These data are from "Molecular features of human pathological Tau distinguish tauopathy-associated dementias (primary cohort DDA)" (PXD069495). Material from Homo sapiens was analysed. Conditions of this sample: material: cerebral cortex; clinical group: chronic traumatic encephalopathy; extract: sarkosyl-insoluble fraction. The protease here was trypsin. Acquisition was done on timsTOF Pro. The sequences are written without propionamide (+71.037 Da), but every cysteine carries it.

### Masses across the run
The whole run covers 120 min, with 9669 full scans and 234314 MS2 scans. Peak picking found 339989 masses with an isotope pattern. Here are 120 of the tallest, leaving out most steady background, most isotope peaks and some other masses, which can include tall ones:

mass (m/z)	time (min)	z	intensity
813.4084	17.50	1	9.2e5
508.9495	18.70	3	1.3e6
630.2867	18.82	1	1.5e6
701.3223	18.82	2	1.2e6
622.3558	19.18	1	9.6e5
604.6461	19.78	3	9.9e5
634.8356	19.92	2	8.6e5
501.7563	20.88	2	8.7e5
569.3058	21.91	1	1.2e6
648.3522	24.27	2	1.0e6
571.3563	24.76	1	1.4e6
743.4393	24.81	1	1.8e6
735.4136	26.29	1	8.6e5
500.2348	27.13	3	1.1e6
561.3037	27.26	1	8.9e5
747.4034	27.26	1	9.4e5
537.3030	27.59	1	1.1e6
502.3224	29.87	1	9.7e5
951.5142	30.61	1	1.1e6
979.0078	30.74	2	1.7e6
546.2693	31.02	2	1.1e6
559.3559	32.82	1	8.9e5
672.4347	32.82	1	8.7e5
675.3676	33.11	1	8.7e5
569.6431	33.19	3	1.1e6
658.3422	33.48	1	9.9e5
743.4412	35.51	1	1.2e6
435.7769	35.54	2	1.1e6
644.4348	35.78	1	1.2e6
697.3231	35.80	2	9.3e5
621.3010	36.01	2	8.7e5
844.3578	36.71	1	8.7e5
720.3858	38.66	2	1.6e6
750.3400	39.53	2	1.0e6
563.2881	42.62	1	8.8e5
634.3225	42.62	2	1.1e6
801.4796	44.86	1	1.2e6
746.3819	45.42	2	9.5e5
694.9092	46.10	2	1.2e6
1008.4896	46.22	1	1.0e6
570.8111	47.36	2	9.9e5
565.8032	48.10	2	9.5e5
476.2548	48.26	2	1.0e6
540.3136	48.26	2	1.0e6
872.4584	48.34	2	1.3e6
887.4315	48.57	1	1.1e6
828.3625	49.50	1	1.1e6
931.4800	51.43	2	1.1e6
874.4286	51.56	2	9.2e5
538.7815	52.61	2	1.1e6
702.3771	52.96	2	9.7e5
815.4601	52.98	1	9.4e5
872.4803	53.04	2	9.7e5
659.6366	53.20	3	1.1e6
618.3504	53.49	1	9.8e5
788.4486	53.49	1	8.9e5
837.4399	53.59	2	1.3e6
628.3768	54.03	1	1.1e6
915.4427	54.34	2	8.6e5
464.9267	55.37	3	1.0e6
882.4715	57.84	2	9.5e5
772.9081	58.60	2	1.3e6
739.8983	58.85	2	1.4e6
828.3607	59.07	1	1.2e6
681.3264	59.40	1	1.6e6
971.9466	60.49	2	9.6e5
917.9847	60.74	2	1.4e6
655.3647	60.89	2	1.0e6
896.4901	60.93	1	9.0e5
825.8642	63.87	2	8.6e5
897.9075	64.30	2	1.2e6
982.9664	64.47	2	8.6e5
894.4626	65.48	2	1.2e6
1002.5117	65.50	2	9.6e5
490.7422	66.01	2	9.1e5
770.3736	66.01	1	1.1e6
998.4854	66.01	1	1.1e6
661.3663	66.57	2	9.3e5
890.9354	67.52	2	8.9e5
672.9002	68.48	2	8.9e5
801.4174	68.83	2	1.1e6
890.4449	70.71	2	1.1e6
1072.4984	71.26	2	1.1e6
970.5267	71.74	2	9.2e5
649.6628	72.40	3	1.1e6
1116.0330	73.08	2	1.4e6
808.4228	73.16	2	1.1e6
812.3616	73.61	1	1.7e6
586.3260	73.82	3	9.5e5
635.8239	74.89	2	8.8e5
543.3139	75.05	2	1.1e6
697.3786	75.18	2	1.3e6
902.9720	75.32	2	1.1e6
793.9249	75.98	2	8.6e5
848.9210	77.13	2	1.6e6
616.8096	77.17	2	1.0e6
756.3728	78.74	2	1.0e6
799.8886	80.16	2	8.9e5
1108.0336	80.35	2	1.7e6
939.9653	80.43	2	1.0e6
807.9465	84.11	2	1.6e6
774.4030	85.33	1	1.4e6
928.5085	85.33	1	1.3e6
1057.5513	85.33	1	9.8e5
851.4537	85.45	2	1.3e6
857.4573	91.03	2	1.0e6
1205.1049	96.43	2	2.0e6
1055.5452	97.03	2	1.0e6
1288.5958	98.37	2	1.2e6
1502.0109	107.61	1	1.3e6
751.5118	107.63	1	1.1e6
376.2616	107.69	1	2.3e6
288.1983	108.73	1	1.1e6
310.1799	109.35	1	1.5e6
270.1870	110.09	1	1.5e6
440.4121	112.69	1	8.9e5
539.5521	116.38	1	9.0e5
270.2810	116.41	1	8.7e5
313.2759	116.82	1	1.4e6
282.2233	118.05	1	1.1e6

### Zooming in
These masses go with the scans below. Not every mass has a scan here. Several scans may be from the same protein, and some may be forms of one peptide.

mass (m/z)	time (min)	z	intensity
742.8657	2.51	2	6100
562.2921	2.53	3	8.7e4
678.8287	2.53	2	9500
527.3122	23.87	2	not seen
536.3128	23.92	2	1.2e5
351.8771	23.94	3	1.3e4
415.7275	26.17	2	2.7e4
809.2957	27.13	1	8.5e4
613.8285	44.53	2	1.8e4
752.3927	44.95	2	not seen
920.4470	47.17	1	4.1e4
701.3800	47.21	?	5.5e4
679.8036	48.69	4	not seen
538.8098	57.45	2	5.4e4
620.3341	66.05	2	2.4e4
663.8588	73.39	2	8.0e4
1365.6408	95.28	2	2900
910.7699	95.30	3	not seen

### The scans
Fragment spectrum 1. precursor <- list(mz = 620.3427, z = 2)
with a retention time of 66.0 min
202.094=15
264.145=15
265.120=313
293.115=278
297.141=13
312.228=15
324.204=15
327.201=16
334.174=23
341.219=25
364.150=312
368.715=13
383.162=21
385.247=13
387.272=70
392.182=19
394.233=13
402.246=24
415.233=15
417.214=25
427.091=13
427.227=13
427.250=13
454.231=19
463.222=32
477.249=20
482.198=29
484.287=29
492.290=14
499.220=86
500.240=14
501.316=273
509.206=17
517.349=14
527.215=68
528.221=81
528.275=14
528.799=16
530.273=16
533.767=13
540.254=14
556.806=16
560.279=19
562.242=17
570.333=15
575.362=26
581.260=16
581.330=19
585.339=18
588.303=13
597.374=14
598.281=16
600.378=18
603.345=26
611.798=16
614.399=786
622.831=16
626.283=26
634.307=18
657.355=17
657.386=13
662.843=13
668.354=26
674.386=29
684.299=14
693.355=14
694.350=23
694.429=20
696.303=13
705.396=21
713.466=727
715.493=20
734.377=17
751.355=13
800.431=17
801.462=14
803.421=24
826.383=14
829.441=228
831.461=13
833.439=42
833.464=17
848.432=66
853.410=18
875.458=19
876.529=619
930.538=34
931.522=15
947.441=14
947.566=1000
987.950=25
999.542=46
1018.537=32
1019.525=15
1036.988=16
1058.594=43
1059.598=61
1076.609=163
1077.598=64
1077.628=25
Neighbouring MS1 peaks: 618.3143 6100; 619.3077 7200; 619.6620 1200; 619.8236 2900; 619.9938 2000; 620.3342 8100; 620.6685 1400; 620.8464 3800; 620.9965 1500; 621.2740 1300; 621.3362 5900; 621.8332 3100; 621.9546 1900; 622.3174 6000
Annotated peaks: 387.272 y3, 501.316 y4, 614.399 y5, 713.466 y6, 876.529 y7, 947.566 y8, 1076.609 y9, 293.115 b2, 364.150 b3, 527.215 b4, 626.283 b5, 853.410 b7, 484.287 y4-NH3, 597.374 y5-NH3, 930.538 y8-NH3, 1058.594 y9-H2O, 509.206 b4-H2O, 265.120 a2, 499.220 a4, 327.201 internal-VLN, 334.174 internal-AYV, 341.219 internal-LNI, 463.222 internal-EAYV
Proposed peptides: {"YEAYVLNIVR": "99%"}

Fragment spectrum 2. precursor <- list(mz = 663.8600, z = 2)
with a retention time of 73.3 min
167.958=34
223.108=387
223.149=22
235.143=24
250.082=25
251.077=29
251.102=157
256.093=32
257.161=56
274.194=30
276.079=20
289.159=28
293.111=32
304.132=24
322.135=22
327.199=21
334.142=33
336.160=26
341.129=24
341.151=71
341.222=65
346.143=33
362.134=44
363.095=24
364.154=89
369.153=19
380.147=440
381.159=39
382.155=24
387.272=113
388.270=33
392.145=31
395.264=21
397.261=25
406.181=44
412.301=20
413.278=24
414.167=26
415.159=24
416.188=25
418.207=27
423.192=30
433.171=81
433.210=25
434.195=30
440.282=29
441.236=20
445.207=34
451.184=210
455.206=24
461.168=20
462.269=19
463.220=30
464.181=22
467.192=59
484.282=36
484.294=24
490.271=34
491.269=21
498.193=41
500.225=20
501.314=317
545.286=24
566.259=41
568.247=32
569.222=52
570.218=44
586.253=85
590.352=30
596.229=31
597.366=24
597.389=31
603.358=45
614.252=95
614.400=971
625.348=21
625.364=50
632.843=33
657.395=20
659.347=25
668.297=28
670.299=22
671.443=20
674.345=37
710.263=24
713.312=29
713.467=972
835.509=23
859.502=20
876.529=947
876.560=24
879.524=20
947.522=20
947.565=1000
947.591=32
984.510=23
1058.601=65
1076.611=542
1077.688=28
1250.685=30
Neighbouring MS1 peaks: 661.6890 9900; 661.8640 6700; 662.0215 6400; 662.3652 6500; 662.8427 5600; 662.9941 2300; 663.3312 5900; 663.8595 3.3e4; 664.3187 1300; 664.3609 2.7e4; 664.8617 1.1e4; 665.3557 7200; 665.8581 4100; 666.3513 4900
Against scan 1, the neutral mass is about 87.03 Da heavier. The peaks in common include that scan's y3, y4, y5, y6, y7, y8 and y9. Moved by the same mass: scan 1's b2 to 380.147 (b3 here), b3 to 451.184 (b4 here), b4 to 614.252 (b5 here), b5 to 713.312 (b6 here).
Annotated peaks: 387.272 y3, 501.314 y4, 614.400 y5, 713.467 y6, 876.529 y7, 947.565 y8, 1076.611 y9, 251.102 b2, 380.147 b3, 451.184 b4, 614.252 b5, 713.312 b6, 257.161 y2-NH3, 484.282 y4-NH3, 597.366 y5-NH3, 859.502 y7-NH3, 1058.601 y9-H2O, 362.134 b3-H2O, 433.171 b4-H2O, 596.229 b5-H2O, 223.108 a2, 586.253 a5, 293.111 internal-YE, 463.220 internal-EAYV
Proposed peptides: {"SYEAYVLNIVR": "99%"}

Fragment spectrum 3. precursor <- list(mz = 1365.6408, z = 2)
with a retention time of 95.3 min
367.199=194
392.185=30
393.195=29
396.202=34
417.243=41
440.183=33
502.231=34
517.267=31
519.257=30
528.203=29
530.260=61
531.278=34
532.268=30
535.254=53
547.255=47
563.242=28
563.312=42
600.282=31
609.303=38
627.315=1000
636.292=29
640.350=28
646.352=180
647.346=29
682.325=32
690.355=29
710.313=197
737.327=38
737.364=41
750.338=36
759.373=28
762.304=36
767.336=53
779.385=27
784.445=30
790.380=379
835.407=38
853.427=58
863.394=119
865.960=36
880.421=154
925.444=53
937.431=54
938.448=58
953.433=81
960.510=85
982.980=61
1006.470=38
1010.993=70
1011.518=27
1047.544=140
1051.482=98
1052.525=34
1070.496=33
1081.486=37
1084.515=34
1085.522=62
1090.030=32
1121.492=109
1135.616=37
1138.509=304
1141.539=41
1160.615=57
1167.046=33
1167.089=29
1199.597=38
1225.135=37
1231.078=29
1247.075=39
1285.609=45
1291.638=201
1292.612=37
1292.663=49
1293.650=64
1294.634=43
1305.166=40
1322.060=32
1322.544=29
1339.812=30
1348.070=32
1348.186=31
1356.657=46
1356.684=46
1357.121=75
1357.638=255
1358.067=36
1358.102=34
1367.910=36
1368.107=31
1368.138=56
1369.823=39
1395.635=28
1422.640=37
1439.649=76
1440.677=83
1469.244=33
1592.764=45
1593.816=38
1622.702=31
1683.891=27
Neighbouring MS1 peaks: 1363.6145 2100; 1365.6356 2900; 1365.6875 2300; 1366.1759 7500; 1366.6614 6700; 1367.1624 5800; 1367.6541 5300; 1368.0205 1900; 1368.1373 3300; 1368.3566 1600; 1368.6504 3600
Annotated peaks: 367.199 y3, 530.260 y4, 627.315 y5, 790.380 y6, 953.433 y7, 1081.486 y8, 1291.638 y10, 1592.764 y13, 1010.993 y18++, 1084.515 y19++, 563.242 b5, 710.313 b6, 767.336 b7, 880.421 b8, 937.431 b9, 1051.482 b10, 1138.509 b11, 1292.612 b13, 1439.649 b14, 863.394 b8-NH3, 1121.492 b11-NH3, 1422.640 b14-NH3, 535.254 a5, 1356.657 prec-H2O++, 1357.121 prec-NH3++, 440.183 internal-EYF
Proposed peptides: {"GNVEYFGLGNSPGFPLQYYPYYGK": "99%"}

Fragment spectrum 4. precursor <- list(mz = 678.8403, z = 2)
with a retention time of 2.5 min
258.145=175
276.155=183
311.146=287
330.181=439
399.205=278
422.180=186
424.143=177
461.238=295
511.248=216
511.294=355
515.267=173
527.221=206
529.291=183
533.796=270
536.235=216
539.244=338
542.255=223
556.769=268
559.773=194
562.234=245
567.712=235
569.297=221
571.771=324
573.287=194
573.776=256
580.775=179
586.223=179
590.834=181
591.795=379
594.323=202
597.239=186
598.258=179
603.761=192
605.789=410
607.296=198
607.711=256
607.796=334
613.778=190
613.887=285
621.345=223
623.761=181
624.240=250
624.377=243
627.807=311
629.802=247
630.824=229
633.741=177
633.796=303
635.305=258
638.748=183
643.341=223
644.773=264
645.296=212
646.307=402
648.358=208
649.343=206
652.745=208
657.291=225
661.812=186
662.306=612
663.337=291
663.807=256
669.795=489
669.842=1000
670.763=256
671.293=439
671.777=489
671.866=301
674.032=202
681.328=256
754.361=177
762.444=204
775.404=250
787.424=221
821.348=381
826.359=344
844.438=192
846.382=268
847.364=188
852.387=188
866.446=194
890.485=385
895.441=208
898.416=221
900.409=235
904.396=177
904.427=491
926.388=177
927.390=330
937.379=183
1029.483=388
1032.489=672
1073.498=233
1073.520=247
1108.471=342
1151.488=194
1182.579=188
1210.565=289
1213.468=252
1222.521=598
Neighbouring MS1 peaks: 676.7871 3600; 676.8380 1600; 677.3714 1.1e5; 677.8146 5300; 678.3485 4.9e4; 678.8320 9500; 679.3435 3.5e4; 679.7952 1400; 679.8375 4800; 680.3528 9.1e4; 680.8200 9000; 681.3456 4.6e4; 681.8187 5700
Annotated peaks: no assignments
Proposed peptides: none found

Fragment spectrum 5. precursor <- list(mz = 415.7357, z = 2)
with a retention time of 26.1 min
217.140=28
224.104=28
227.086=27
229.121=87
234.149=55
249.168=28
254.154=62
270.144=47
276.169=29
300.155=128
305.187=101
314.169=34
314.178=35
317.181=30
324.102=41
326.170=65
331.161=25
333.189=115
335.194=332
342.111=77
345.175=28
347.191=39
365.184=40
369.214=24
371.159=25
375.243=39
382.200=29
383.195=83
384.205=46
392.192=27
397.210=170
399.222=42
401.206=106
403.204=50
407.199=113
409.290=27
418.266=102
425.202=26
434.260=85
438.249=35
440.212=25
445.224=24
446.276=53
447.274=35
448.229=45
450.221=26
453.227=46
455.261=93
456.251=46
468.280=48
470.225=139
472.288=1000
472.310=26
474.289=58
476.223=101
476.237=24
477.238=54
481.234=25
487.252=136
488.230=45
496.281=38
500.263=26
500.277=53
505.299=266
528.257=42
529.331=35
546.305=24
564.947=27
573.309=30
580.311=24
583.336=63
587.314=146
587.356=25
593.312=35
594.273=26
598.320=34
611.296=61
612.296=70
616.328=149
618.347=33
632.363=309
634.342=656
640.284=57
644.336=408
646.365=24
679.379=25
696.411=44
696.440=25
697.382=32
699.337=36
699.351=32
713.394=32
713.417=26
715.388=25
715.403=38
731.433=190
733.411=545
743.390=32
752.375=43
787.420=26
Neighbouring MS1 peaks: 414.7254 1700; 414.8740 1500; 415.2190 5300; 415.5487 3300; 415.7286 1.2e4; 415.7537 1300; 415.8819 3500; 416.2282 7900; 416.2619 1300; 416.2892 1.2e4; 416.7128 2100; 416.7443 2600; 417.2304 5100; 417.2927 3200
Annotated peaks: 234.149 y2, 335.194 y3, 434.260 y4, 505.299 y5, 634.342 y6, 733.411 y7, 326.170 b3, 397.210 b4, 496.281 b5, 317.181 y3-H2O, 616.328 y6-H2O, 715.403 y7-H2O, 369.214 a4, 468.280 a5, 300.155 internal-VEA, 399.222 internal-VEAV, 401.206 internal-EAVT
Proposed peptides: {"PVEAVTSK": "99%"}

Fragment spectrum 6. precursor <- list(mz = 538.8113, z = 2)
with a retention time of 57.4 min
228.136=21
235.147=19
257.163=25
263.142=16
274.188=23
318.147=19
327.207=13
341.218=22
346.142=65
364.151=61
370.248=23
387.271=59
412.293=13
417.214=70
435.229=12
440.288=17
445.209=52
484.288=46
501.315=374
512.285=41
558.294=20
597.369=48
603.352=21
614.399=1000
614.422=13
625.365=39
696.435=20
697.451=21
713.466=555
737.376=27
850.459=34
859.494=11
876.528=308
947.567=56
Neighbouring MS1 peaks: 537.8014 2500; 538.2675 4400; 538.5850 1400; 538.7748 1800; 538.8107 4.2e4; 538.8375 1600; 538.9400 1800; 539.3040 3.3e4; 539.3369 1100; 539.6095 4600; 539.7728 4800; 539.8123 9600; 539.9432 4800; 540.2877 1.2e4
Against scan 1, this peptide measures about 163.06 Da lighter. The peaks in common include scan 1's y3, y4, y5, y6, y7 and y8. Moved by the same mass: scan 1's b4 to 364.151 (b3 here).
Annotated peaks: 274.188 y2, 387.271 y3, 501.315 y4, 614.399 y5, 713.466 y6, 876.528 y7, 947.567 y8, 364.151 b3, 257.163 y2-NH3, 370.248 y3-NH3, 484.288 y4-NH3, 597.369 y5-NH3, 696.435 y6-NH3, 346.142 b3-H2O, 445.209 b4-H2O, 558.294 b5-H2O, 228.136 internal-LN, 341.218 internal-LNI, 440.288 internal-VLNI
Proposed peptides: {"EAYVLNIVR": "99%"}

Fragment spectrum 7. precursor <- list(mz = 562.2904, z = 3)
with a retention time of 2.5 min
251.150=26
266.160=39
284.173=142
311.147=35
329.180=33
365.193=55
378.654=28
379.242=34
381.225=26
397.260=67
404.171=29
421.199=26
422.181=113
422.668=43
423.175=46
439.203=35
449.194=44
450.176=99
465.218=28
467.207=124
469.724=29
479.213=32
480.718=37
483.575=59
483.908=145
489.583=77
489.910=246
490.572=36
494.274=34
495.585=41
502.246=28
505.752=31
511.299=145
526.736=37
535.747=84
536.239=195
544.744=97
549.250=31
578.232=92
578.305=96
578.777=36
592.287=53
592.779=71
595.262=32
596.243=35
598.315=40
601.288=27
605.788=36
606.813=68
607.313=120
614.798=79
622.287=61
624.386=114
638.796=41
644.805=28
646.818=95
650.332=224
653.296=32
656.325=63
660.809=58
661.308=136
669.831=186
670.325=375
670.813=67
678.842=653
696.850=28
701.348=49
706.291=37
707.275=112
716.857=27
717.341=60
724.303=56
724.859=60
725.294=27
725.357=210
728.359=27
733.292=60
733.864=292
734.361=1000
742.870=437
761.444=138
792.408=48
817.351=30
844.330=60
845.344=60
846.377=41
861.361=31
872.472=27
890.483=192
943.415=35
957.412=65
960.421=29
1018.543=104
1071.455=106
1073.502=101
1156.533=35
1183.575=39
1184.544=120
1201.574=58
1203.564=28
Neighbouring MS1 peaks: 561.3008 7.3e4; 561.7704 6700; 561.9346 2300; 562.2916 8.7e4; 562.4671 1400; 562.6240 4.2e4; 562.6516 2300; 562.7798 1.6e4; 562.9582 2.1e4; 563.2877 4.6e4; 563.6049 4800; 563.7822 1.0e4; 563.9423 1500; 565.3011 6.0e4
Annotated peaks: 284.173 y2, 397.260 y3, 511.299 y4, 624.386 y5, 761.444 y6, 381.225 y6++, 890.483 y7, 1018.543 y8, 578.305 y9++, 606.813 y10++, 650.332 y11++, 678.842 y12++, 742.870 y13++, 495.585 y13+++, 792.408 y14++, 329.180 b3, 644.805 b12++, 701.348 b13++, 266.160 y2-H2O, 379.242 y3-H2O, 494.274 y4-NH3, 872.472 y7-H2O, 669.831 y12-H2O++, 670.325 y12-NH3++, 733.864 y13-H2O++, 734.361 y13-NH3++, 578.777 b11-H2O++, 251.150 internal-HI, 365.193 internal-HIN
Proposed peptides: {"TVQGSGHQEHINIHK": "99%"}

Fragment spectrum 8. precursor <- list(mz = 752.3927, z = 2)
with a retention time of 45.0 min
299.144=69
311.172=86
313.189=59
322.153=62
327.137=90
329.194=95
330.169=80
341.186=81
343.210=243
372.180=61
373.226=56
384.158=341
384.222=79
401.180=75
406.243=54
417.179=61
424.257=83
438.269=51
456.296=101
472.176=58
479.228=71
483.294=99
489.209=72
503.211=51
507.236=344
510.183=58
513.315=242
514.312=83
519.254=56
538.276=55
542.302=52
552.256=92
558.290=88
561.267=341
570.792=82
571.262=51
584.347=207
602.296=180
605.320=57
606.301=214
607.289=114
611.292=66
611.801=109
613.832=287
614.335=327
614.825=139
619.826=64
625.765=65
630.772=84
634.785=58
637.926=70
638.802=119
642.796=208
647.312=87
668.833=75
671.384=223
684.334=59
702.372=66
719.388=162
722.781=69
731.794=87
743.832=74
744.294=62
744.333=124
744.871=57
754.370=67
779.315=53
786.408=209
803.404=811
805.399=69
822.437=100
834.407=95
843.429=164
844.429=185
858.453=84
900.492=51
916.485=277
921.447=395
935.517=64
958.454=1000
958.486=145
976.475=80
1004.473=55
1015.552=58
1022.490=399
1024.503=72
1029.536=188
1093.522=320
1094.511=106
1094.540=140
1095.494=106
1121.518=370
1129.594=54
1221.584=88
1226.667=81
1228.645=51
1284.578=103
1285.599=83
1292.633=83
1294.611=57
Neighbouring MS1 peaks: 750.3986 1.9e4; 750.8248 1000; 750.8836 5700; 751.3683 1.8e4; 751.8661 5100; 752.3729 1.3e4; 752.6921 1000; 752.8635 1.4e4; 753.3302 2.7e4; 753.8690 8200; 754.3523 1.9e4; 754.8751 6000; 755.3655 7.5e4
Annotated peaks: 479.228 y4, 607.289 y5, 803.404 y7, 916.485 y8, 1015.552 y9, 1129.594 y10, 1226.667 y11, 613.832 y11++, 489.209 b4, 605.320 y11-NH3++, 472.176 b4-NH3, 571.262 b5-NH3, 684.334 b6-NH3, 614.335 y11++ iso1
Proposed peptides: {"YNPNVLPVQCTGK": "99%"}
Looks chimeric with: VLAQATSDLVNAM[Oxidation]R/2 at m/z 752.90, with 322.153 y2, 483.294 b5, 507.236 y4, 606.301 y5, 719.388 y6, 921.447 y8, 1022.490 y9, 1221.584 y11, 1292.633 y12

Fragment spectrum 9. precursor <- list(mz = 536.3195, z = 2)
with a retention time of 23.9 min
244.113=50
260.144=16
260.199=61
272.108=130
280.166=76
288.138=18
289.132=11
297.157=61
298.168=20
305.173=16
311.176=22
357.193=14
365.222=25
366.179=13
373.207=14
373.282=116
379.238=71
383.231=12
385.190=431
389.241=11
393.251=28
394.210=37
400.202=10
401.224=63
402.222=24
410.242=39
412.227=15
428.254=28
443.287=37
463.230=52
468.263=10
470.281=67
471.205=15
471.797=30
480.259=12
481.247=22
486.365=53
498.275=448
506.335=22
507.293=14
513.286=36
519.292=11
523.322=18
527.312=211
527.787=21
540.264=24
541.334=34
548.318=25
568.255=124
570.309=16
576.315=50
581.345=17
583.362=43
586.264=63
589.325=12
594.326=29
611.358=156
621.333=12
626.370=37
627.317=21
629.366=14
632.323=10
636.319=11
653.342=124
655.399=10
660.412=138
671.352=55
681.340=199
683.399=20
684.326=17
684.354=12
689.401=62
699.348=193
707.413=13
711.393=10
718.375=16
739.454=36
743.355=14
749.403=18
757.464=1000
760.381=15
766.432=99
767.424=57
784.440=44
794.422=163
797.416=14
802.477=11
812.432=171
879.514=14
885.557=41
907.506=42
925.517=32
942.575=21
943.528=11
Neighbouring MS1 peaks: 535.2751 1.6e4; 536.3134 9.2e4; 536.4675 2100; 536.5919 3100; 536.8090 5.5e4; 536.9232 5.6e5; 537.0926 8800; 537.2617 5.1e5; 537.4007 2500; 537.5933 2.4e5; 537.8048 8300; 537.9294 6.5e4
Annotated peaks: 260.199 y2, 373.282 y3, 486.365 y4, 660.412 y5, 757.464 y6, 379.238 y6++, 885.557 y7, 443.287 y7++, 942.575 y8, 471.797 y8++, 586.264 b5, 699.348 b6, 812.432 b7, 925.517 b8, 297.157 b3-H2O, 394.210 b4-H2O, 568.255 b5-H2O, 681.340 b6-H2O, 794.422 b7-H2O, 907.506 b8-H2O, 671.352 a6, 784.440 a7, 527.312 prec-H2O++, 244.113 internal-PC-CO, 260.144 internal-CI-CO, 272.108 internal-PC, 288.138 internal-CI, 385.190 internal-PCI, 400.202 internal-KPC, 401.224 internal-CII, 498.275 internal-PCII, 513.286 internal-KPCI, 611.358 internal-PCIII
Proposed peptides: {"EGKPCIIIK": "99%"}

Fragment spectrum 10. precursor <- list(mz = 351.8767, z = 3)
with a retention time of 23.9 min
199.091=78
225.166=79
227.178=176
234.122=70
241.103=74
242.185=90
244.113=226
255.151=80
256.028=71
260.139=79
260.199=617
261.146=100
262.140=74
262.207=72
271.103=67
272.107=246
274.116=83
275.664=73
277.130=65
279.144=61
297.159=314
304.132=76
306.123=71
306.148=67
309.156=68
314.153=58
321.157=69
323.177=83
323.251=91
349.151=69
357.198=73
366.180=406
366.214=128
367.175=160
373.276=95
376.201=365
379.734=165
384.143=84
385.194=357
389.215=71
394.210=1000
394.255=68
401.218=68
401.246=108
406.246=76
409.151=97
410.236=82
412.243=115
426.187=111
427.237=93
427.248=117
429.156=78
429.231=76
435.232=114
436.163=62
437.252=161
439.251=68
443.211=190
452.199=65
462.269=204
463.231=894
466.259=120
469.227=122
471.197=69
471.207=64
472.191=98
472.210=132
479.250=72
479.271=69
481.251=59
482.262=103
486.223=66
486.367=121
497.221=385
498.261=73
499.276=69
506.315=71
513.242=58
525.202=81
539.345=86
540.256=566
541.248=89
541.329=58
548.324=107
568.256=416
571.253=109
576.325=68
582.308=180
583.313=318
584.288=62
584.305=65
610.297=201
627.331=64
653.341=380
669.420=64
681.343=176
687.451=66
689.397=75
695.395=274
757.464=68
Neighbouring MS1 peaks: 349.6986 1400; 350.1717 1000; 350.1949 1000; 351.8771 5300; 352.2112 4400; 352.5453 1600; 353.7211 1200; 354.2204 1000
Annotated peaks: no assignments
Proposed peptides: no confident match

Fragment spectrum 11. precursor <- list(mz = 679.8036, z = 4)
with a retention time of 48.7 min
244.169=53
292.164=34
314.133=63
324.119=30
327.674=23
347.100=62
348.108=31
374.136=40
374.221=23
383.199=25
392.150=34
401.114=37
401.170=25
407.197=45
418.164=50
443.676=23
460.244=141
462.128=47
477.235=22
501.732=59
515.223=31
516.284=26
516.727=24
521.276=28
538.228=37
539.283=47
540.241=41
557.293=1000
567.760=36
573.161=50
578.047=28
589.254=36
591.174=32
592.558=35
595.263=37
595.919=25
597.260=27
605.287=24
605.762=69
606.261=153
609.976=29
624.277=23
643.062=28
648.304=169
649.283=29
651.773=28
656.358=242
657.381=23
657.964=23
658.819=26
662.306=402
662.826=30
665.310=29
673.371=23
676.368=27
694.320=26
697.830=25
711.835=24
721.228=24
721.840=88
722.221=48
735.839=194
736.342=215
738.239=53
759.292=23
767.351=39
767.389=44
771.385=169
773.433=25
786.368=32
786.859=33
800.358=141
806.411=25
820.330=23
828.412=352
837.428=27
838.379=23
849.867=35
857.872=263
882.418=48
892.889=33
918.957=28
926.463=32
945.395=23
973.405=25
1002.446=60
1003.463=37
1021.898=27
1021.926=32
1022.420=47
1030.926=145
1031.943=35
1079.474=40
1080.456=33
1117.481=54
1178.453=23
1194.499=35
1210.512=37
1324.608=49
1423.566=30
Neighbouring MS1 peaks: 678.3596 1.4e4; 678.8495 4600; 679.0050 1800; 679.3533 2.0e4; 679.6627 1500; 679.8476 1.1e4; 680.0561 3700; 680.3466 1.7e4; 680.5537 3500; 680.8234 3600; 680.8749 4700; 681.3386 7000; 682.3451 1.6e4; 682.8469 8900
Annotated peaks: 244.169 y2, 460.244 y4, 557.293 y5, 656.358 y6, 771.385 y7, 828.412 y8, 1002.446 y9, 501.732 y9++, 1117.481 y10, 292.164 b2, 407.197 b3, 1079.474 b9, 540.241 b9++, 1210.512 b10, 605.762 b10++, 662.306 b11++, 735.839 b12++, 800.358 b13++, 857.872 b14++, 973.405 b16++, 649.283 b16+++, 1030.926 b17++, 1080.456 b18++, 539.283 y5-H2O, 597.260 b10-NH3++, 1021.926 b17-H2O++, 1022.420 b17-NH3++, 314.133 internal-PSE, 347.100 internal-DCG, 462.128 internal-DCGD, 515.223 internal-QRDD, 736.342 b12++ iso1
Proposed peptides: {"YKDSAQRDDMIFEDCGDVPSEPK": "99%"}

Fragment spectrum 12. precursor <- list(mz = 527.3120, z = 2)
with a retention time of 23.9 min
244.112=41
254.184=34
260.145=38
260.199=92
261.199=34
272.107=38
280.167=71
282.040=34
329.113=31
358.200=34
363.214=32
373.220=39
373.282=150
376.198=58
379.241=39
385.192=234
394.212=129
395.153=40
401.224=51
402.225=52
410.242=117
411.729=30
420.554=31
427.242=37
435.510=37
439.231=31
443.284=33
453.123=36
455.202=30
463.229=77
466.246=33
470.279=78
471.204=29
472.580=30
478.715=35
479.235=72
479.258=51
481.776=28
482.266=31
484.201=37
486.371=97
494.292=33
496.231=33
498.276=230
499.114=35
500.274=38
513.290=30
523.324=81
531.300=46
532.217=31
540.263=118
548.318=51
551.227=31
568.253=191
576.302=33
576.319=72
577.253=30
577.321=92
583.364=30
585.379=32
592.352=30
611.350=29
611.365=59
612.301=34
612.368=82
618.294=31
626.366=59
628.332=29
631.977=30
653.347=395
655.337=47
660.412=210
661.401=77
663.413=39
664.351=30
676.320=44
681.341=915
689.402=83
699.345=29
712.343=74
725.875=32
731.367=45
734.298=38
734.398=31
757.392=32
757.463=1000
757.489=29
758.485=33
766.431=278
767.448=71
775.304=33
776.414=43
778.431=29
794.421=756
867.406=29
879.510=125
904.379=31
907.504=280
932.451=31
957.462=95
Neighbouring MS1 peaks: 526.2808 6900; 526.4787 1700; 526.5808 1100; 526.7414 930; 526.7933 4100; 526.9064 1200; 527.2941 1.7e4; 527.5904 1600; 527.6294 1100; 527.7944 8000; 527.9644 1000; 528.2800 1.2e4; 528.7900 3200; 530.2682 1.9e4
Relative to scan 9, this peptide measures about 18.01 Da lighter. Shared peaks include that scan's y2, y3, y4, y5, y6, y6++ and y7++. Moved by the same mass: scan 9's b5 to 568.253, b6 to 681.341, b7 to 794.421, b8 to 907.504.
Annotated peaks: 260.199 y2, 373.282 y3, 486.371 y4, 660.412 y5, 757.463 y6, 379.241 y6++, 443.284 y7++, 394.212 b4, 568.253 b5, 681.341 b6, 794.421 b7, 907.504 b8, 376.198 b4-H2O, 551.227 b5-NH3, 776.414 b7-H2O, 540.263 a5, 653.347 a6, 766.431 a7, 879.510 a8, 244.112 internal-PC-CO, 272.107 internal-PC, 385.192 internal-PCI, 401.224 internal-CII, 498.276 internal-PCII, 513.290 internal-KPCI
Proposed peptides: {"[Glu->pyro-Glu]-EGKPCIIIK": "70%"}

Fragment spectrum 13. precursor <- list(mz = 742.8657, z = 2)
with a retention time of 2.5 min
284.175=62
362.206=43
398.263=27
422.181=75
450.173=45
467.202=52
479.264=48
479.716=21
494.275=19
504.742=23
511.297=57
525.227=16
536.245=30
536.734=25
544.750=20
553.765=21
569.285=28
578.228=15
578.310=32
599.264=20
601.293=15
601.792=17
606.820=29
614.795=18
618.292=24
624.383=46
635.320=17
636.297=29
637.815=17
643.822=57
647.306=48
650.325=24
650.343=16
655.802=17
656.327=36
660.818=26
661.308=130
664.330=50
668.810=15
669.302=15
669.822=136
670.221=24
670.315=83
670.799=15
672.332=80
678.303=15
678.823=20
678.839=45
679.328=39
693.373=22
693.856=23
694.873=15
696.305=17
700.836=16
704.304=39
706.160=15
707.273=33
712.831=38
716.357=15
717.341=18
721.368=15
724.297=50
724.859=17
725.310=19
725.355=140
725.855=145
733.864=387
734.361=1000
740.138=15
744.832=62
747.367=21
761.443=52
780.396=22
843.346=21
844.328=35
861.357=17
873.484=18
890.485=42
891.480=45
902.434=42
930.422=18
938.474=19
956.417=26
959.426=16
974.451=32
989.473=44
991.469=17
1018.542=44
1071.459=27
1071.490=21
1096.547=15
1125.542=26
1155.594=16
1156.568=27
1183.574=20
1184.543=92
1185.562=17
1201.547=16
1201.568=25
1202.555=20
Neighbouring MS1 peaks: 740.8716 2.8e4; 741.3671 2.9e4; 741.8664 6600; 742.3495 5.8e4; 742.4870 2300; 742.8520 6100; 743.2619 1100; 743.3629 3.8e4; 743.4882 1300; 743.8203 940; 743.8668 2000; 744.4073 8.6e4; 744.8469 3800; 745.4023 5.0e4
Compared with scan 7, the neutral mass is about 200.13 Da lighter. Shared peaks include scan 7's y5, y6, y7, y8, y9++, y10++, y11++ and y12++. Moved by the same mass, divided by the ion's charge: that scan's b12++ to 544.750 (b10++ here), b13++ to 601.293 (b11++ here).
Annotated peaks: 284.175 y2, 511.297 y4, 624.383 y5, 761.443 y6, 890.485 y7, 1018.542 y8, 1155.594 y9, 578.310 y9++, 606.820 y10++, 650.325 y11++, 678.839 y12++, 467.202 b5, 724.297 b7, 861.357 b8, 974.451 b9, 544.750 b10++, 1201.568 b11, 601.293 b11++, 669.822 b12++, 494.275 y4-NH3, 450.173 b5-NH3, 578.228 b6-NH3, 707.273 b7-NH3, 843.346 b8-H2O, 844.328 b8-NH3, 422.181 b8-H2O++, 956.417 b9-H2O, 1071.459 b10-NH3, 1183.574 b11-H2O, 1184.543 b11-NH3, 660.818 b12-H2O++, 661.308 b12-NH3++, 696.305 a7, 733.864 prec-H2O++, 734.361 prec-NH3++, 601.792 b11++ iso1
Proposed peptides: {"QGSGHQEHINIHK": "99%"}

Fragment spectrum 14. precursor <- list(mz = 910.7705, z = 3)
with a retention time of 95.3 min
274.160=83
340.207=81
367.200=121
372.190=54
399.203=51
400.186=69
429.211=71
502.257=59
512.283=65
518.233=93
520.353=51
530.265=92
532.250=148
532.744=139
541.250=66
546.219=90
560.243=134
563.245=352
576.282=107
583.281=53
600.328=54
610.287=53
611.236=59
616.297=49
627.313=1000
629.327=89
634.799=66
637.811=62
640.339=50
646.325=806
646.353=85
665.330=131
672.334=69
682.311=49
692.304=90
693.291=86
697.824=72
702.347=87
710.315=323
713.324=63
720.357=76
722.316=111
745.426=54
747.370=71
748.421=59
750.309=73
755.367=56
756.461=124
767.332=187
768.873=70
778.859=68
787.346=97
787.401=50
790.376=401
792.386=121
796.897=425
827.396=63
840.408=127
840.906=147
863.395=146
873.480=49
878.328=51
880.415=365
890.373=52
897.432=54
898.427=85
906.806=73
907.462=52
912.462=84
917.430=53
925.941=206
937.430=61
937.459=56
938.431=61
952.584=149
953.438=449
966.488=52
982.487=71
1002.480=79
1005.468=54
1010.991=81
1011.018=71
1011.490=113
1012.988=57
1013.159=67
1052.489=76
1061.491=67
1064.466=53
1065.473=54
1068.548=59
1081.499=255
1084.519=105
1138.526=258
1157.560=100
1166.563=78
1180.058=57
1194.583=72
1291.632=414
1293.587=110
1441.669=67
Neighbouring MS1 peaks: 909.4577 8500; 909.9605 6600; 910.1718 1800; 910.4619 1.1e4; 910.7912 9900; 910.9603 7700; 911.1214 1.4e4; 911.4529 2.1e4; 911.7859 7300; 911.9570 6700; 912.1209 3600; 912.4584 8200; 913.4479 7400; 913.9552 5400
Same neutral mass as scan 3, at another charge and at about the same time. Recurring here: scan 3's y4, y5, y6, y7, y8, y10, y18++ and y19++.
Annotated peaks: 367.200 y3, 530.265 y4, 627.313 y5, 790.376 y6, 953.438 y7, 1081.499 y8, 541.250 y8++, 1194.583 y9, 1291.632 y10, 646.325 y10++, 796.897 y13++, 840.408 y14++, 897.432 y15++, 925.941 y16++, 982.487 y17++, 1010.991 y18++, 1084.519 y19++, 400.186 b4, 563.245 b5, 710.315 b6, 767.332 b7, 880.415 b8, 937.430 b9, 1138.526 b11, 610.287 y5-NH3, 1064.466 y8-NH3, 532.744 y8-NH3++, 637.811 y10-NH3++, 917.430 y16-NH3++, 1002.480 y18-NH3++, 1157.560 y20-NH3++, 546.219 b5-NH3, 692.304 b6-H2O, 693.291 b6-NH3, 750.309 b7-NH3, 863.395 b8-NH3, 372.190 a4, 399.203 internal-PGFP, 512.283 internal-PGFPL, 665.330 internal-PLQYY, 840.906 y14++ iso1, 938.431 b9 iso1, 1011.490 y18++ iso1, 1065.473 y8-NH3 iso1
Proposed peptides: {"GNVEYFGLGNSPGFPLQYYPYYGK": "99%"}

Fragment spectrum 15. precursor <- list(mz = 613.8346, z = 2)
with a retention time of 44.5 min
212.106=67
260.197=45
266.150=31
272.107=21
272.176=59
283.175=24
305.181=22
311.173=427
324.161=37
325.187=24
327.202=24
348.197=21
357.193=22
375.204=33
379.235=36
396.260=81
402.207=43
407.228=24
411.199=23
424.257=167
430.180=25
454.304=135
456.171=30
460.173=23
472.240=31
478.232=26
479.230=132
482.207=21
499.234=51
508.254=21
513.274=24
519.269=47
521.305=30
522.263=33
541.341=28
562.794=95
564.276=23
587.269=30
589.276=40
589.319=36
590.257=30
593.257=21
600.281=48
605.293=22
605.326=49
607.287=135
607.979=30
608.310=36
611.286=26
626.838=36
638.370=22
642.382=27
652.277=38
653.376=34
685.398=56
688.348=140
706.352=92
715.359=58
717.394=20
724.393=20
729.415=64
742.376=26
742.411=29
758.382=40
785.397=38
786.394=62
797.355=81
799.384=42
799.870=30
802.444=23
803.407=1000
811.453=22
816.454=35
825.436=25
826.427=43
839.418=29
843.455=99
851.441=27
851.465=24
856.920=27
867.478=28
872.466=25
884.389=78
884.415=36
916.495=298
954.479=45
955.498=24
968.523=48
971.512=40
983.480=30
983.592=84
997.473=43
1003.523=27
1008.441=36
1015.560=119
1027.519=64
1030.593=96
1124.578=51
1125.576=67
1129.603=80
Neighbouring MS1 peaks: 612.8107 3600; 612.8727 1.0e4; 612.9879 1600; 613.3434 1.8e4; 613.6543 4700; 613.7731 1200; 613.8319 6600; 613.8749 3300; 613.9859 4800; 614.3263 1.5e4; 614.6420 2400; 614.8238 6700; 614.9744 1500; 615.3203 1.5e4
Relative to scan 8, this peptide measures about 277.12 Da lighter. The peaks in common include scan 8's y4, y5, y7, y8, y9 and y10.
Annotated peaks: 305.181 y3, 479.230 y4, 607.287 y5, 706.352 y6, 803.407 y7, 402.207 y7++, 916.495 y8, 1015.560 y9, 1129.603 y10, 212.106 b2, 311.173 b3, 424.257 b4, 521.305 b5, 589.276 y5-H2O, 590.257 y5-NH3, 688.348 y6-H2O, 785.397 y7-H2O, 786.394 y7-NH3, 407.228 b4-NH3, 283.175 a3, 396.260 a4, 605.326 prec-NH3++, 325.187 internal-PVQ, 327.202 internal-NVL, 499.234 internal-PVQC, 600.281 internal-PVQCT
Proposed peptides: {"PNVLPVQCTGK": "99%"}

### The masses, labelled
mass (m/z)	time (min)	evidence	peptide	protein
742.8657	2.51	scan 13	QGSGHQEHINIHK	CTTN
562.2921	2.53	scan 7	TVQGSGHQEHINIHK	CTTN
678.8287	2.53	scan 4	unknown	-
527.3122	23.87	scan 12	[Glu->pyro-Glu]-EGKPCIIIK (uncertain)	ATP1B1, if the peptide is right
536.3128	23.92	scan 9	EGKPCIIIK	ATP1B1
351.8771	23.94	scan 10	unknown	-
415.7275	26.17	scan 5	PVEAVTSK	CTTN
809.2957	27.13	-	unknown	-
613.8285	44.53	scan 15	PNVLPVQCTGK	ATP1B1
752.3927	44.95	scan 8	YNPNVLPVQCTGK	ATP1B1
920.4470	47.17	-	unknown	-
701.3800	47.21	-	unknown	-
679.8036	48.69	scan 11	YKDSAQRDDMIFEDCGDVPSEPK	ATP1B1
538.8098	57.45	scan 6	EAYVLNIVR	ATP1B1
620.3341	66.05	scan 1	YEAYVLNIVR	ATP1B1
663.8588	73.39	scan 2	SYEAYVLNIVR	ATP1B1
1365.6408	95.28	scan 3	GNVEYFGLGNSPGFPLQYYPYYGK	ATP1B1
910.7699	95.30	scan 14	GNVEYFGLGNSPGFPLQYYPYYGK	ATP1B1

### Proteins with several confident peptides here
- Scans 1, 2, 3, 6, 8, 9, 11, 14 and 15: 8 peptides of Sodium/potassium-transporting ATPase subunit beta-1 (ATP1B1, P05026). These scans cover residues 97-107, 112-134, 171-179, 204-216 and 225-248 of its 303 residues. Scan 12 may belong here too.
- Scans 5, 7 and 13: 3 peptides of Src substrate cortactin (CTTN, Q14247). These scans cover residues 43-57 and 339-346 of its 550 residues.